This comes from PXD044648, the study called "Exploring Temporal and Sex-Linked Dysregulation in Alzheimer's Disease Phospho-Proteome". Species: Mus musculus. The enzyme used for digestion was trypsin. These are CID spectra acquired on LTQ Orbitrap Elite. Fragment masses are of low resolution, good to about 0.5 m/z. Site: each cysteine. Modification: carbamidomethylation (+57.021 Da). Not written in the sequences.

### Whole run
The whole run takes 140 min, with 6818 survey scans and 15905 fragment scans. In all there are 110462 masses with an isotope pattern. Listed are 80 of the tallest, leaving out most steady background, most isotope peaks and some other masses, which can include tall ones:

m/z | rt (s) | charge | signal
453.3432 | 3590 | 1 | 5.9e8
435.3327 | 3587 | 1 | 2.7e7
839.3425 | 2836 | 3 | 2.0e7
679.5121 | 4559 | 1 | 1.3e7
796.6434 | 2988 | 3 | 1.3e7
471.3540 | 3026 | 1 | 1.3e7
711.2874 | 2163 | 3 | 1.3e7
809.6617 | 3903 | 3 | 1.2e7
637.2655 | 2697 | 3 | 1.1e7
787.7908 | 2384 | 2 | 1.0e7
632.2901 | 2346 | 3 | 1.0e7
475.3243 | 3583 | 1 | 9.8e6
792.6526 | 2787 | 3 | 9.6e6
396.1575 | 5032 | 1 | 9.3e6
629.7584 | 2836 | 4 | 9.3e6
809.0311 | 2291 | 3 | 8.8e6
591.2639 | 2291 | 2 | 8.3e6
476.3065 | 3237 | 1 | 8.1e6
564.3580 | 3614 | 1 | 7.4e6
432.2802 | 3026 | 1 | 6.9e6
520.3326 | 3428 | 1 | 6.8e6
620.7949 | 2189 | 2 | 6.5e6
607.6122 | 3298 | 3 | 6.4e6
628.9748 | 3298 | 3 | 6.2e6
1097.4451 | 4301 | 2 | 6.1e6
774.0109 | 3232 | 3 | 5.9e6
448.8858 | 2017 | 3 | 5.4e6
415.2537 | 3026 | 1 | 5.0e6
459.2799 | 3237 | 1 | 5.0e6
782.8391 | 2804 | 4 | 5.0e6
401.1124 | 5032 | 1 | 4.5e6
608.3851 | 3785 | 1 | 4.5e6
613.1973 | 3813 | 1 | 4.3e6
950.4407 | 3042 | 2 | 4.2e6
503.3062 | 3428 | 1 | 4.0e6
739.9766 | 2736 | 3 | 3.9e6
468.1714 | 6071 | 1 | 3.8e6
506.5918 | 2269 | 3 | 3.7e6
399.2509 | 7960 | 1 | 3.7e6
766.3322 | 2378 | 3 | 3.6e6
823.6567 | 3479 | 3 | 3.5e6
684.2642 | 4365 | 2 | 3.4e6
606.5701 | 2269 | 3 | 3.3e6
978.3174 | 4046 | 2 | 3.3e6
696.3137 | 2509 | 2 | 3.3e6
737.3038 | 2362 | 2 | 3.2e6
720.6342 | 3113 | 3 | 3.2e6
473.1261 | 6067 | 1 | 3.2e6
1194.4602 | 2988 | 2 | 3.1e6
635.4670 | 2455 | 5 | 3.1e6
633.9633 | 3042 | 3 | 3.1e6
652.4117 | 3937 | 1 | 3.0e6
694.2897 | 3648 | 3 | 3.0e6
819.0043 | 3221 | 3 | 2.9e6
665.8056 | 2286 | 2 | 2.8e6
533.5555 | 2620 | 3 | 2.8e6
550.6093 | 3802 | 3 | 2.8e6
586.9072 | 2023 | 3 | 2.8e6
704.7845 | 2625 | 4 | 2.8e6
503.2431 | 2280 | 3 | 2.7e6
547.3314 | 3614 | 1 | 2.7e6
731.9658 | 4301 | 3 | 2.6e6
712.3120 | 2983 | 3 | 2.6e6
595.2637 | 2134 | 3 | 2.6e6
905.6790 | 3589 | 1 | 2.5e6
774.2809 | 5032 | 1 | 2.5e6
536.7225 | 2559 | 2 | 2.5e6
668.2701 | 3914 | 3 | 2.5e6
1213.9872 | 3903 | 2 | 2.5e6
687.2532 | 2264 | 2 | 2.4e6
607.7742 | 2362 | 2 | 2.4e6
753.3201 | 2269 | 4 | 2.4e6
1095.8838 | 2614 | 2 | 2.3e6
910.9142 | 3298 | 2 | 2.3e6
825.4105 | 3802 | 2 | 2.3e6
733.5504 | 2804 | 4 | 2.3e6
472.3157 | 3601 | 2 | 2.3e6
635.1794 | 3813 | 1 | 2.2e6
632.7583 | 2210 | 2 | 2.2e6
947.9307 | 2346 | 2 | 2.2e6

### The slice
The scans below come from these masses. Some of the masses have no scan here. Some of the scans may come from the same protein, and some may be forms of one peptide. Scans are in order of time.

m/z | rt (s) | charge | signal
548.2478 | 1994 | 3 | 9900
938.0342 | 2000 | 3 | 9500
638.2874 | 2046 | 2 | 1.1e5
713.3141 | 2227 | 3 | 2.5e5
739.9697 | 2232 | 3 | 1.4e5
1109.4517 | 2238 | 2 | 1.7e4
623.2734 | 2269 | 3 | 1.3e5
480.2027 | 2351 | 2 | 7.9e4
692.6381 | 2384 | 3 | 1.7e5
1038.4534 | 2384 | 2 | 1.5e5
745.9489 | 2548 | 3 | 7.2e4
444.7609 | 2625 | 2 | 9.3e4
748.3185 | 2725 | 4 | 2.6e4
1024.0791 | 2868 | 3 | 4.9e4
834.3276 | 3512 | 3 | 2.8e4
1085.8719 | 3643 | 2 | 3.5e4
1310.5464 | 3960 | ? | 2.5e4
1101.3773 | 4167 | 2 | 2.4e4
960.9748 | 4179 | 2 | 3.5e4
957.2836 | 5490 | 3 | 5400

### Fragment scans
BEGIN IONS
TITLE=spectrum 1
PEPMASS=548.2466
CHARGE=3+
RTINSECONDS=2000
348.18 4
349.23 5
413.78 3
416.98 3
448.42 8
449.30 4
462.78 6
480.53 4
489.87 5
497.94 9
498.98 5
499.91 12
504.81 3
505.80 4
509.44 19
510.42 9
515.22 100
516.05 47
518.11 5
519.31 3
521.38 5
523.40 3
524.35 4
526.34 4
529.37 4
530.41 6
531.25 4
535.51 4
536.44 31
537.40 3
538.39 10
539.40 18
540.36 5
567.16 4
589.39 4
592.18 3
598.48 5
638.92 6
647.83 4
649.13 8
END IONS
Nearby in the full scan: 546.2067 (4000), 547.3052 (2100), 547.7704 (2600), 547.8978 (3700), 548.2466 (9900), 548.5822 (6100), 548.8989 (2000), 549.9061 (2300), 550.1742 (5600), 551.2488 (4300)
Annotated peaks: 349.23 [y3 +SSR], 448.42 [y4 +V], 535.51 [y5 +S], 497.94 [b8^2], 505.80 [b10-H3PO4^2]
Top candidate: RQNSVQNS(+79.97)GGSVSSR
Assignment confidence: 50%
Not ruled out: RQNS(+79.97)VQNSGGSVSSR 45%
The fragments leave the site open.
Protein: N-acyl-phosphatidylethanolamine-hydrolyzing phospholipase D (Napepld, Q8BH82)

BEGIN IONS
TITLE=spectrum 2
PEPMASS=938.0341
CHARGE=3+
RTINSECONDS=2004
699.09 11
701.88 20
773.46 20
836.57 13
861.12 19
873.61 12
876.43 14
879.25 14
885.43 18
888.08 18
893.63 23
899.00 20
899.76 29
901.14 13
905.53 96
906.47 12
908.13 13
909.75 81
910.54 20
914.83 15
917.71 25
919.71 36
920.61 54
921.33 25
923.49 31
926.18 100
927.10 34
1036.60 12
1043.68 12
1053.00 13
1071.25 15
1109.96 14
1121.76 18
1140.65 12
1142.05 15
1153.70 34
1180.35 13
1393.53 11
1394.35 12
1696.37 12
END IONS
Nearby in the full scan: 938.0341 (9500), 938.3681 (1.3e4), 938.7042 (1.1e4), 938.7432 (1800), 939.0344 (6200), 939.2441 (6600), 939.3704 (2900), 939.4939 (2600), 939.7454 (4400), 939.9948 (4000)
Annotated peaks: 885.43 [y9], 773.46 [y17^2], 917.71 [y21^2], 1180.35 [b16], 920.61 [b24^2], 1036.60 [b27^2 +SGS], 836.57 [y19-H2O^2], 1393.53 [b19-H2O], 905.53 [precursor-H3PO4^3]
Top candidate: GGGGNSSSSGSGSGSGSGSPSTGSSGSSSS(+79.97)PGAR
Assignment confidence: 35%
Not ruled out: GGGGNSSSSGSGSGSGSGSPSTGSSGSSS(+79.97)SPGAR 10%; GGGGNSSSSGSGSGSGSGSPSTGSSGSS(+79.97)SSPGAR 5%; GGGGNSSSSGSGSGSGSGSPSTGSSGS(+79.97)SSSPGAR 5%; something unlisted 45%
The fragments leave the site open.
Protein: Aspartyl/asparaginyl beta-hydroxylase (Asph, Q8BSY0), if the peptide is right

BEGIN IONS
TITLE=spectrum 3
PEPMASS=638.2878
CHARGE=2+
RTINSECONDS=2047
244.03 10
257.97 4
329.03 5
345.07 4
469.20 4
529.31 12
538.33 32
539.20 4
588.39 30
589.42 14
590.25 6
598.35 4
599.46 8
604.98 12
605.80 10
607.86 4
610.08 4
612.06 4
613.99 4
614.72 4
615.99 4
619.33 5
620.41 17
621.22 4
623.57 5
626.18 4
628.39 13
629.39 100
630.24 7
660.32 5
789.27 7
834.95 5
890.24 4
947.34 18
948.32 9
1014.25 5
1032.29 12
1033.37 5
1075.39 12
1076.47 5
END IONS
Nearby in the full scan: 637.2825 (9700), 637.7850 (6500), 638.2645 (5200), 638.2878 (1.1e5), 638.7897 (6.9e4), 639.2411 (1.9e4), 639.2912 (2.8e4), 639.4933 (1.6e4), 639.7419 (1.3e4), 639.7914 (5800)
Annotated peaks: 244.03 [y2 +PK], 345.07 [y3 +T], 660.32 [y6 +EEG], 789.27 [y7 +E], 890.24 [y8 +T], 947.34 [y9 +G], 1075.39 [y11 +GA], 538.33 [y11^2], 257.97 [b3 +AEG], 329.03 [b4 +A], 1032.29 [b11], 529.31 [y11-H2O^2], 469.20 [b6-H2O], 1014.25 [b11-H2O], 629.39 [precursor-H2O^2], 948.32 [y9 13C], 1033.37 [b11 13C], 1076.47 [y11 13C]
Top candidate: AEGAGTEEEGTPK
Assignment confidence: 99%
Protein: Brain acid soluble protein 1 (Basp1, Q91XV3)

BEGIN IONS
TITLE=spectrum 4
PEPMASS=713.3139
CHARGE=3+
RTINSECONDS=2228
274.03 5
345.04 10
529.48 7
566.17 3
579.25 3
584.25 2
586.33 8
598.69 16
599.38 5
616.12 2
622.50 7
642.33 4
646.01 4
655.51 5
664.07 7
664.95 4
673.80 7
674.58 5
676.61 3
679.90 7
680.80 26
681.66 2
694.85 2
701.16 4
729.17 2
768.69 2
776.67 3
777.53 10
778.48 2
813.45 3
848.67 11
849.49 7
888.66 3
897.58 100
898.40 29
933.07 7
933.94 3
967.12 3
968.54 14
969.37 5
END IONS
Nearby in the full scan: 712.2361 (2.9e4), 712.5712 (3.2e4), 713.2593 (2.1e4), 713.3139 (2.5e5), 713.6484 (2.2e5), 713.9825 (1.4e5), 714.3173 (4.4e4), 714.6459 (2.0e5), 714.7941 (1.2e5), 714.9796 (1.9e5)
Annotated peaks: 586.33 [y6], 529.48 [y11^2], 813.45 [y16^2], 897.58 [y18^2 +PA], 598.69 [y18^3], 933.07 [y19^2 +A], 968.54 [y20^2 +A], 274.03 [b3 +SDA], 345.04 [b4 +A], 848.67 [y17^2 or y18-H3PO4^2], 680.80 [precursor-H3PO4^3]
Top candidate: SDAAPAAS(+79.97)DSKPSSAEPAPSSK
Assignment confidence: 30%
Not ruled out: SDAAPAASDSKPSS(+79.97)AEPAPSSK 20%; SDAAPAASDS(+79.97)KPSSAEPAPSSK 20%; SDAAPAASDSKPS(+79.97)SAEPAPSSK 10%; something unlisted 20%
The fragments leave the site open.
Protein: Brain acid soluble protein 1 (Basp1, Q91XV3)

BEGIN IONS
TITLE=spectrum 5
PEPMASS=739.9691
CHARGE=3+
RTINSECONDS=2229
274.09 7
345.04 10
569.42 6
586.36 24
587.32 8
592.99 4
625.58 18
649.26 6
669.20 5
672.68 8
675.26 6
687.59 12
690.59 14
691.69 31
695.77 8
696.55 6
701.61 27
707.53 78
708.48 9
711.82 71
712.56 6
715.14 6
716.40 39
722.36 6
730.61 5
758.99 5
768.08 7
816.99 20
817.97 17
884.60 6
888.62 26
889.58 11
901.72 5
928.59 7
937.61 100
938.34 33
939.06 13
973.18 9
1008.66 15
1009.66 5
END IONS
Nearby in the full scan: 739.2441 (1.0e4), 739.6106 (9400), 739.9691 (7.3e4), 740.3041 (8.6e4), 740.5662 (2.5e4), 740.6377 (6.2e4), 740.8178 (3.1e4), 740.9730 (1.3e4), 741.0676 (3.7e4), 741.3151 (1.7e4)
Annotated peaks: 586.36 [y6], 937.61 [y18^2], 625.58 [y18^3], 973.18 [y19^2 +A], 649.26 [y19^3], 1008.66 [y20^2 +A], 672.68 [y20^3], 274.09 [b3 +SDA], 345.04 [b4 +A], 816.99 [b16^2], 928.59 [y18-H2O^2], 768.08 [b16-H3PO4^2], 716.40 [y13^2 or b14^2], 888.62 [y18-H3PO4^2 or y17^2], 707.53 [precursor-H3PO4^3], 587.32 [y6 13C]
Top candidate: SDAAPAASDS(+79.97)KPSS(+79.97)AEPAPSSK
Assignment confidence: 25%
Not ruled out: SDAAPAASDS(+79.97)KPS(+79.97)SAEPAPSSK 15%; SDAAPAAS(+79.97)DSKPSS(+79.97)AEPAPSSK 15%; SDAAPAASDSKPS(+79.97)S(+79.97)AEPAPSSK 15%; something unlisted 30%
The fragments leave the site open.
Protein: Brain acid soluble protein 1 (Basp1, Q91XV3), if the peptide is right

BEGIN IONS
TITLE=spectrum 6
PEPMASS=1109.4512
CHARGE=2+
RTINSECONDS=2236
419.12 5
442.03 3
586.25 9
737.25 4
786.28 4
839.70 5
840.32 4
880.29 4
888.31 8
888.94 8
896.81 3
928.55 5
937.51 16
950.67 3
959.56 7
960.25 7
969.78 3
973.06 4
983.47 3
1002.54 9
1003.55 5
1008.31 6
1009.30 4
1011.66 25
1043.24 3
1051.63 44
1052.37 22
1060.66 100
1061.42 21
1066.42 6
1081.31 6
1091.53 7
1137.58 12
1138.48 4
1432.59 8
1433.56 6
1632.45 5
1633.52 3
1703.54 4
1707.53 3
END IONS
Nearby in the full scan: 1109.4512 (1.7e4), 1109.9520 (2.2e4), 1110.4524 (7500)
Annotated peaks: 586.25 [y6], 1137.58 [y11], 937.51 [y18^2], 973.06 [y19^2 +A], 1008.31 [y20^2 +A], 442.03 [b5], 1081.31 [b11], 1632.45 [b16], 888.31 [y18-H3PO4^2], 959.56 [y20-H3PO4^2], 983.47 [b11-H3PO4], 1060.66 [precursor-H3PO4^2], 1138.48 [y11 13C], 1633.52 [b16 13C]
Top candidate: SDAAPAASDS(+79.97)KPSS(+79.97)AEPAPSSK
Assignment confidence: 35%
Not ruled out: SDAAPAAS(+79.97)DSKPSS(+79.97)AEPAPSSK 20%; SDAAPAASDS(+79.97)KPS(+79.97)SAEPAPSSK 20%; SDAAPAAS(+79.97)DSKPS(+79.97)SAEPAPSSK 10%; something unlisted 15%
The fragments leave the site open.
Protein: Brain acid soluble protein 1 (Basp1, Q91XV3)

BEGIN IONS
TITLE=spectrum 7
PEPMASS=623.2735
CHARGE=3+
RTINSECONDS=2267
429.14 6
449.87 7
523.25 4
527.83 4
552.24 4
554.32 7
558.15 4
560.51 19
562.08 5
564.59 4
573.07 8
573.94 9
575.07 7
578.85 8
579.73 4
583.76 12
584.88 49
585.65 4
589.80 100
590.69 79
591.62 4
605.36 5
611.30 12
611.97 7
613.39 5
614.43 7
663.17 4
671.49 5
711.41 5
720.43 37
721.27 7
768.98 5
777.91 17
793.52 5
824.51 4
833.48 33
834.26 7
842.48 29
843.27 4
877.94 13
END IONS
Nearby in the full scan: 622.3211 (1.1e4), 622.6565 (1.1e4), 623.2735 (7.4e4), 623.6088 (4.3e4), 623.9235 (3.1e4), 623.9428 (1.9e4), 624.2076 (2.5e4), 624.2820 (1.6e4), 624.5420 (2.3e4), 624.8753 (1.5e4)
Annotated peaks: 720.43 [y14^2], 777.91 [y15^2 +D], 842.48 [y16^2 +E], 877.94 [y17^2 +A], 429.14 [b4], 613.39 [b6 +PS], 793.52 [y16-H3PO4^2], 833.48 [y16-H2O^2], 554.32 [b11-H3PO4^2]
Top candidate: IAEDPSRDGPS(+79.97)PTSGSSK
Assignment confidence: 70%
Not ruled out: IAEDPS(+79.97)RDGPSPTSGSSK 10%; something unlisted 20%
The fragments leave the site open.
Protein: Ryanodine receptor 2 (Ryr2, E9Q401), if the peptide is right

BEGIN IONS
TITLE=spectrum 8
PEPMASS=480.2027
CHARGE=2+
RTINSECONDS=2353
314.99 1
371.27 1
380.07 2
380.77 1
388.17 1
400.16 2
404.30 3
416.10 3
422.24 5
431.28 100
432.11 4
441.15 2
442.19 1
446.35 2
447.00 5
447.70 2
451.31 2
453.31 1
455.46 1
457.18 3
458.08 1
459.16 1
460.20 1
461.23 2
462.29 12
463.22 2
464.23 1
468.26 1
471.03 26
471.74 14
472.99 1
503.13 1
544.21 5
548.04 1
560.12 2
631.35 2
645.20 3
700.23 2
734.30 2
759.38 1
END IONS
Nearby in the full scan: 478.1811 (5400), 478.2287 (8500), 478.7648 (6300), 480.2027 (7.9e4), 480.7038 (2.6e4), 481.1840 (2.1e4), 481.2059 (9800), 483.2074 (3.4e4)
Annotated peaks: 400.16 [y4], 457.18 [y5 +G], 544.21 [y6 +S], 645.20 [y7 +T], 416.10 [b3 +S(+79.97)FT], 462.29 [b5-H3PO4], 431.28 [precursor-H3PO4^2], 471.03 [precursor-H2O^2], 463.22 [b5-H3PO4 13C]
Top candidate: S(+79.97)FTSGPGAR
Assignment confidence: 40%
Not ruled out: something unlisted 60%
Protein: Keratin, type II cytoskeletal 8 (Krt8, P11679) (or a close relative), if the peptide is right

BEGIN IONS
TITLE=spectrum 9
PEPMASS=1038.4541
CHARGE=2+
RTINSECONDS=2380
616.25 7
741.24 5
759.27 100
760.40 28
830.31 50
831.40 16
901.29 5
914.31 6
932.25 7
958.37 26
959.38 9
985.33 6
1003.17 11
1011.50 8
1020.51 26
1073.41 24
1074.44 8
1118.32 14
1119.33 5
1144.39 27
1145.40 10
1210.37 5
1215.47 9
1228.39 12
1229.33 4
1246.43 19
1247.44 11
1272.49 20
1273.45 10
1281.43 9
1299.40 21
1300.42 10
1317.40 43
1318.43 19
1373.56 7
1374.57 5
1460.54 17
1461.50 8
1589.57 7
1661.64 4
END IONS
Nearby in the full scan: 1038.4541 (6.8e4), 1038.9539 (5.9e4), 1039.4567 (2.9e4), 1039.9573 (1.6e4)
Annotated peaks: 759.27 [y7], 830.31 [y8 +A], 901.29 [y9 +A], 958.37 [y10 +G], 1073.41 [y11 +D], 1144.39 [y12 +A], 1215.47 [y13 +A], 1272.49 [y14 +G], 1373.56 [y15 +T], 1460.54 [y16 +S], 1589.57 [y17 +E], 616.25 [b7], 932.25 [b11], 1118.32 [b13 +AD], 1246.43 [b15 +GA], 1317.40 [b16 +A], 741.24 [y7-H2O], 914.31 [b11-H2O], 985.33 [b12-H2O], 1228.39 [b15-H2O], 1299.40 [b16-H2O], 1003.17 [y22^2 or b12], 760.40 [y7 13C], 831.40 [y8 13C], 959.38 [y10 13C], 1074.44 [y11 13C], 1119.33 [b13 13C], 1145.40 [y12 13C], 1229.33 [b15-H2O 13C], 1247.44 [b15 13C], 1273.45 [y14 13C], 1300.42 [b16-H2O 13C], 1318.43 [b16 13C], 1374.57 [y15 13C], 1461.50 [y16 13C]
Top candidate: AGEASAESTGAADGAAPEEGEAK
Assignment confidence: 99%
Protein: Brain acid soluble protein 1 (Basp1, Q91XV3)

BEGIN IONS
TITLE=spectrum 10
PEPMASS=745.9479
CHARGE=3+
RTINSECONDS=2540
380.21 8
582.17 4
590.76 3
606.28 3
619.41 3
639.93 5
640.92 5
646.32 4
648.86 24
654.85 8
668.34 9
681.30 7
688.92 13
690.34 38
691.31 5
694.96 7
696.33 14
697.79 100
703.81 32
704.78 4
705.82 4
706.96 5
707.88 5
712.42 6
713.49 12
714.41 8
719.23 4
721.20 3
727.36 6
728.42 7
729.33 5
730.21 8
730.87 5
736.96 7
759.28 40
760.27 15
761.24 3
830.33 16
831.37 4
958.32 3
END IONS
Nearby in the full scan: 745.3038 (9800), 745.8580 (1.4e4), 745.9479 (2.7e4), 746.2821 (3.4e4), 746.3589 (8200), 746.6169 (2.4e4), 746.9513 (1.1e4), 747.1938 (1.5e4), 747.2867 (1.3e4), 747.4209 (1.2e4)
Annotated peaks: 759.28 [y7], 830.33 [y8 +A], 958.32 [y10 +GA], 727.36 [y15^2], 696.33 [b7], 582.17 [b12^2], 668.34 [b14^2 +DG], 703.81 [b15^2 +A], 590.76 [b13-H3PO4^2], 619.41 [b14-H3PO4^2], 654.85 [b15-H3PO4^2], 690.34 [b16-H3PO4^2], 713.49 [precursor-H3PO4^3], 760.27 [y7 13C], 831.37 [y8 13C]
Top candidate: AGEAS(+79.97)AEST(+79.97)GAADGAAPEEGEAK
Assignment confidence: 30%
Not ruled out: AGEAS(+79.97)AES(+79.97)TGAADGAAPEEGEAK 25%; something unlisted 45%
The fragments leave the site open.
Protein: Brain acid soluble protein 1 (Basp1, Q91XV3), if the peptide is right

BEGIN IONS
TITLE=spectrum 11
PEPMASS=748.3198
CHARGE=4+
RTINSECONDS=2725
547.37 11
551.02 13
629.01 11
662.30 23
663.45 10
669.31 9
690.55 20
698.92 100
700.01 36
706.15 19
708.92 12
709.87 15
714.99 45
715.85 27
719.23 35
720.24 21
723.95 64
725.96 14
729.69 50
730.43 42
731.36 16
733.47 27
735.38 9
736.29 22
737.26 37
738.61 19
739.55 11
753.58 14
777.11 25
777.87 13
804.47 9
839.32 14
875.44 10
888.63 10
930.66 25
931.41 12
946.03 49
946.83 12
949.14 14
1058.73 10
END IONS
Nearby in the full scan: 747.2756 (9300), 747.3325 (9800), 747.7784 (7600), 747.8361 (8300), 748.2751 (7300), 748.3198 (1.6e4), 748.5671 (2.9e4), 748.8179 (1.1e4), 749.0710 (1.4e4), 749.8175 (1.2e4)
Annotated peaks: 547.37 [y5], 662.30 [y6 +D], 804.47 [y8 +AA], 875.44 [y9 +A], 551.02 [y11^2 +PQ], 698.92 [y13^2 +S(+79.97)E], 669.31 [b13^2], 1058.73 [b19^2], 729.69 [b20^3 +A], 733.47 [y7 or b14^2], 723.95 [precursor-H3PO4^4], 663.45 [y6 13C]
Top candidate: KAEGAGTEEEGT(+79.97)PKES(+79.97)EPQAAADATEVK
Assignment confidence: 40%
Not ruled out: KAEGAGT(+79.97)EEEGT(+79.97)PKESEPQAAADATEVK 30%; KAEGAGT(+79.97)EEEGTPKES(+79.97)EPQAAADATEVK 15%
The fragments leave the site open.
Protein: Brain acid soluble protein 1 (Basp1, Q91XV3)

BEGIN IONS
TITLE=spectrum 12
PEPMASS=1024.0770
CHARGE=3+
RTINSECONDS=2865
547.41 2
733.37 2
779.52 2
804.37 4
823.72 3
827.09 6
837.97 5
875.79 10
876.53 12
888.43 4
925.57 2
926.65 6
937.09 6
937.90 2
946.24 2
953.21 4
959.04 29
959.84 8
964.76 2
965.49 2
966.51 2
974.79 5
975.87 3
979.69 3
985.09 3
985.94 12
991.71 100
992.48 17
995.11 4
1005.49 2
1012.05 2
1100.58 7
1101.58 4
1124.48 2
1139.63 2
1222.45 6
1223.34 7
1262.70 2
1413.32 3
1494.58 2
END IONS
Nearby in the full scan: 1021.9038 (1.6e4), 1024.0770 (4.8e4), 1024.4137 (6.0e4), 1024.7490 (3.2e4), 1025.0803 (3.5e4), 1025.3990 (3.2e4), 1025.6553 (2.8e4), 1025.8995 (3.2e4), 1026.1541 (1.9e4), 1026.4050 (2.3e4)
Annotated peaks: 547.41 [y5], 733.37 [y7 +AD], 804.37 [y8 +A], 1100.58 [y11 +PQA], 875.79 [y16^2], 995.11 [y18^2 +GT(+79.97)], 953.21 [b9], 837.97 [b15^2], 1262.70 [b23^2], 827.09 [y16-H3PO4^2], 946.24 [y18-H3PO4^2], 1222.45 [b12-H3PO4], 937.09 [b17-H3PO4^2], 985.94 [b17^2 or y18-H2O^2], 991.71 [precursor-H3PO4^3], 1101.58 [y11 13C]
Top candidate: KAEGAGT(+79.97)EEEGT(+79.97)PKES(+79.97)EPQAAADATEVK
Assignment confidence: 75%
Not ruled out: something unlisted 25%
Protein: Brain acid soluble protein 1 (Basp1, Q91XV3), if the peptide is right

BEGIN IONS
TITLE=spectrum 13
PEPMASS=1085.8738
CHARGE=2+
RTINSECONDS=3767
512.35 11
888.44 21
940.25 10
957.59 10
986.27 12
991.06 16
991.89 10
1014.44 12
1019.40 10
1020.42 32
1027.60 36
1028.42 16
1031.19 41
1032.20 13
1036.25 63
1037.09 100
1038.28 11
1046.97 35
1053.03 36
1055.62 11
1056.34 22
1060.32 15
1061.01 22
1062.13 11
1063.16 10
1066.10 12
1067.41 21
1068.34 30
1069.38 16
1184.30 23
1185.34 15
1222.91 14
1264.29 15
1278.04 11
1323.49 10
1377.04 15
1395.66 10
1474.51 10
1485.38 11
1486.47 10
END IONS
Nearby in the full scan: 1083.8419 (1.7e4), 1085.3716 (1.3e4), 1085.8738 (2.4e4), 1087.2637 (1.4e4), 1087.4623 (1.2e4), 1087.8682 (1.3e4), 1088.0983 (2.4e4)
Annotated peaks: 940.25 [y8], 1184.30 [y10 +DE], 1485.38 [y13 +DGE], 986.27 [b9], 1474.51 [b13], 888.44 [b9-H3PO4], 1036.25 [precursor-H3PO4^2], 1185.34 [y10 13C], 1486.47 [y13 13C]
Top candidate: YAALS(+79.97)VDGEDEDEGDDCTE isolated at M+1
Assignment confidence: 60%
Not ruled out: something unlisted 40%
Protein: Eukaryotic translation initiation factor 4B (Eif4b, Q8BGD9), if the peptide is right

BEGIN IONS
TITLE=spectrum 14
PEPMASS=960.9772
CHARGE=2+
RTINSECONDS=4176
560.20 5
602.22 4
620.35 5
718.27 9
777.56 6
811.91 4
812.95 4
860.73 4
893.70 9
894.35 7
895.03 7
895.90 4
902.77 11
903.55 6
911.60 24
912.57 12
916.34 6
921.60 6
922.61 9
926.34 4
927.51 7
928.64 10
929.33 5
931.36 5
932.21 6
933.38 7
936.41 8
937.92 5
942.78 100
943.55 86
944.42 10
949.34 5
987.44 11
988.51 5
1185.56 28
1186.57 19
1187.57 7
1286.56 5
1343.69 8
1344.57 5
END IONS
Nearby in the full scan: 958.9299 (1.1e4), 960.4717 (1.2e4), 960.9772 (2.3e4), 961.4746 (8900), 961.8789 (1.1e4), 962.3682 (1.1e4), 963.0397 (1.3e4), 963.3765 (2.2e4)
Annotated peaks: -
Top candidate: no confident match

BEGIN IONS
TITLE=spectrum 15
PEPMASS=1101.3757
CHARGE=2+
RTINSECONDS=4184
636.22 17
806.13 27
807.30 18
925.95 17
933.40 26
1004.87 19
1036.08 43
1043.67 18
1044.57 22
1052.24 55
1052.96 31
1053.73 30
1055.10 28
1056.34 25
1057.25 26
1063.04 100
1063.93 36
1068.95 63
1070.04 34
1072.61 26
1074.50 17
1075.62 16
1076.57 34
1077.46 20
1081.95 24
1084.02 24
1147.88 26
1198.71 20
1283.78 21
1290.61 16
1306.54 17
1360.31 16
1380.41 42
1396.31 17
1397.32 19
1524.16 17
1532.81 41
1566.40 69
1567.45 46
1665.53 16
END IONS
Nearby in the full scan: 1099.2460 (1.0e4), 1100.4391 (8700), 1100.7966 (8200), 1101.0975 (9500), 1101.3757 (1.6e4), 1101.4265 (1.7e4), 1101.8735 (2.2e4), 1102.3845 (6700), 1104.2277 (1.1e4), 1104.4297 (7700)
Annotated peaks: 1396.31 [y11], 1566.40 [y13 +GI], 1665.53 [y14 +V], 636.22 [b5], 806.13 [b7 +GI], 1380.41 [b11], 1397.32 [b12-H3PO4], 1052.24 [precursor-H3PO4^2], 1567.45 [y13 13C]
Top candidate: DYEEVGIDS(+79.97)YEDEDEGEE
Assignment confidence: 70%
Not ruled out: DYEEVGIDSY(+79.97)EDEDEGEE 15%
The fragments leave the site open.
Protein: Tubulin alpha-4A chain (Tuba4a, P68368)

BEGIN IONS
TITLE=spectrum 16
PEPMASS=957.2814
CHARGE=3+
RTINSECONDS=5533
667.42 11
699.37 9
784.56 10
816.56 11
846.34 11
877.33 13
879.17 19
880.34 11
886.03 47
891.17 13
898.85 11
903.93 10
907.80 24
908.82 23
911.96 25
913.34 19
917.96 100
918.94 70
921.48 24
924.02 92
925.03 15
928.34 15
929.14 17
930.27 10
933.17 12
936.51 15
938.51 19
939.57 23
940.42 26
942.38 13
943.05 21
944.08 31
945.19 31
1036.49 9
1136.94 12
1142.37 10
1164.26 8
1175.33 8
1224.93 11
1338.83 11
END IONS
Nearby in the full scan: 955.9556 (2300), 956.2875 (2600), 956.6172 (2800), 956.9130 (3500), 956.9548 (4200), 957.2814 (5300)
Annotated peaks: -
Top candidate: no reliable match

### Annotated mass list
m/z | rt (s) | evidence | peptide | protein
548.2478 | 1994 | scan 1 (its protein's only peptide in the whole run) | RQNSVQNS(+79.97)GGSVSSR (site uncertain) | Napepld (rests on one peptide)
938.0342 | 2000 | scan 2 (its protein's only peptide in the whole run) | GGGGNSSSSGSGSGSGSGSPSTGSSGSSSS(+79.97)PGAR (only a guess) | Asph, if the peptide is right (rests on one peptide)
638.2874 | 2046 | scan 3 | AEGAGTEEEGTPK | Basp1
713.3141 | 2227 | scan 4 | SDAAPAAS(+79.97)DSKPSSAEPAPSSK (site uncertain) | Basp1
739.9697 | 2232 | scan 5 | SDAAPAASDS(+79.97)KPSS(+79.97)AEPAPSSK (only a guess) | Basp1, if the peptide is right
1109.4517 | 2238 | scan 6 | SDAAPAASDS(+79.97)KPSS(+79.97)AEPAPSSK (site uncertain) | Basp1
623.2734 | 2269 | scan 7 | IAEDPSRDGPS(+79.97)PTSGSSK (uncertain) | Ryr2, if the peptide is right
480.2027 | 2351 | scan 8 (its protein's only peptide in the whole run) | S(+79.97)FTSGPGAR (only a guess) | Krt8 (or a close relative), if the peptide is right (rests on one peptide)
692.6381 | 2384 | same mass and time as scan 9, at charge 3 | AGEASAESTGAADGAAPEEGEAK | Basp1
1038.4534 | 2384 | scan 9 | AGEASAESTGAADGAAPEEGEAK | Basp1
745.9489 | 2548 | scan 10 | AGEAS(+79.97)AEST(+79.97)GAADGAAPEEGEAK (only a guess) | Basp1, if the peptide is right
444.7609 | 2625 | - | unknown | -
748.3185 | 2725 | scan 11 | KAEGAGTEEEGT(+79.97)PKES(+79.97)EPQAAADATEVK (site uncertain) | Basp1
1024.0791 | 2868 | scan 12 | KAEGAGT(+79.97)EEEGT(+79.97)PKES(+79.97)EPQAAADATEVK (uncertain) | Basp1, if the peptide is right
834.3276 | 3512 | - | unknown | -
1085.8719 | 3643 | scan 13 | YAALS(+79.97)VDGEDEDEGDDCTE isolated at M+1 (uncertain) | Eif4b, if the peptide is right
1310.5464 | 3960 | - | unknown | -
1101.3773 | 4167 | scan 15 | DYEEVGIDS(+79.97)YEDEDEGEE (site uncertain) | Tuba4a
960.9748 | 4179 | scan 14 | unknown | -
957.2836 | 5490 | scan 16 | unknown | -

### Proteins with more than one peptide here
- Scans 3, 4, 6, 9 and 11: 4 peptides of Brain acid soluble protein 1 (Basp1, Q91XV3). These scans cover residues 25-52, 124-146 and 160-181 of its 226 residues. Scans 5, 10 and 12 may belong here too.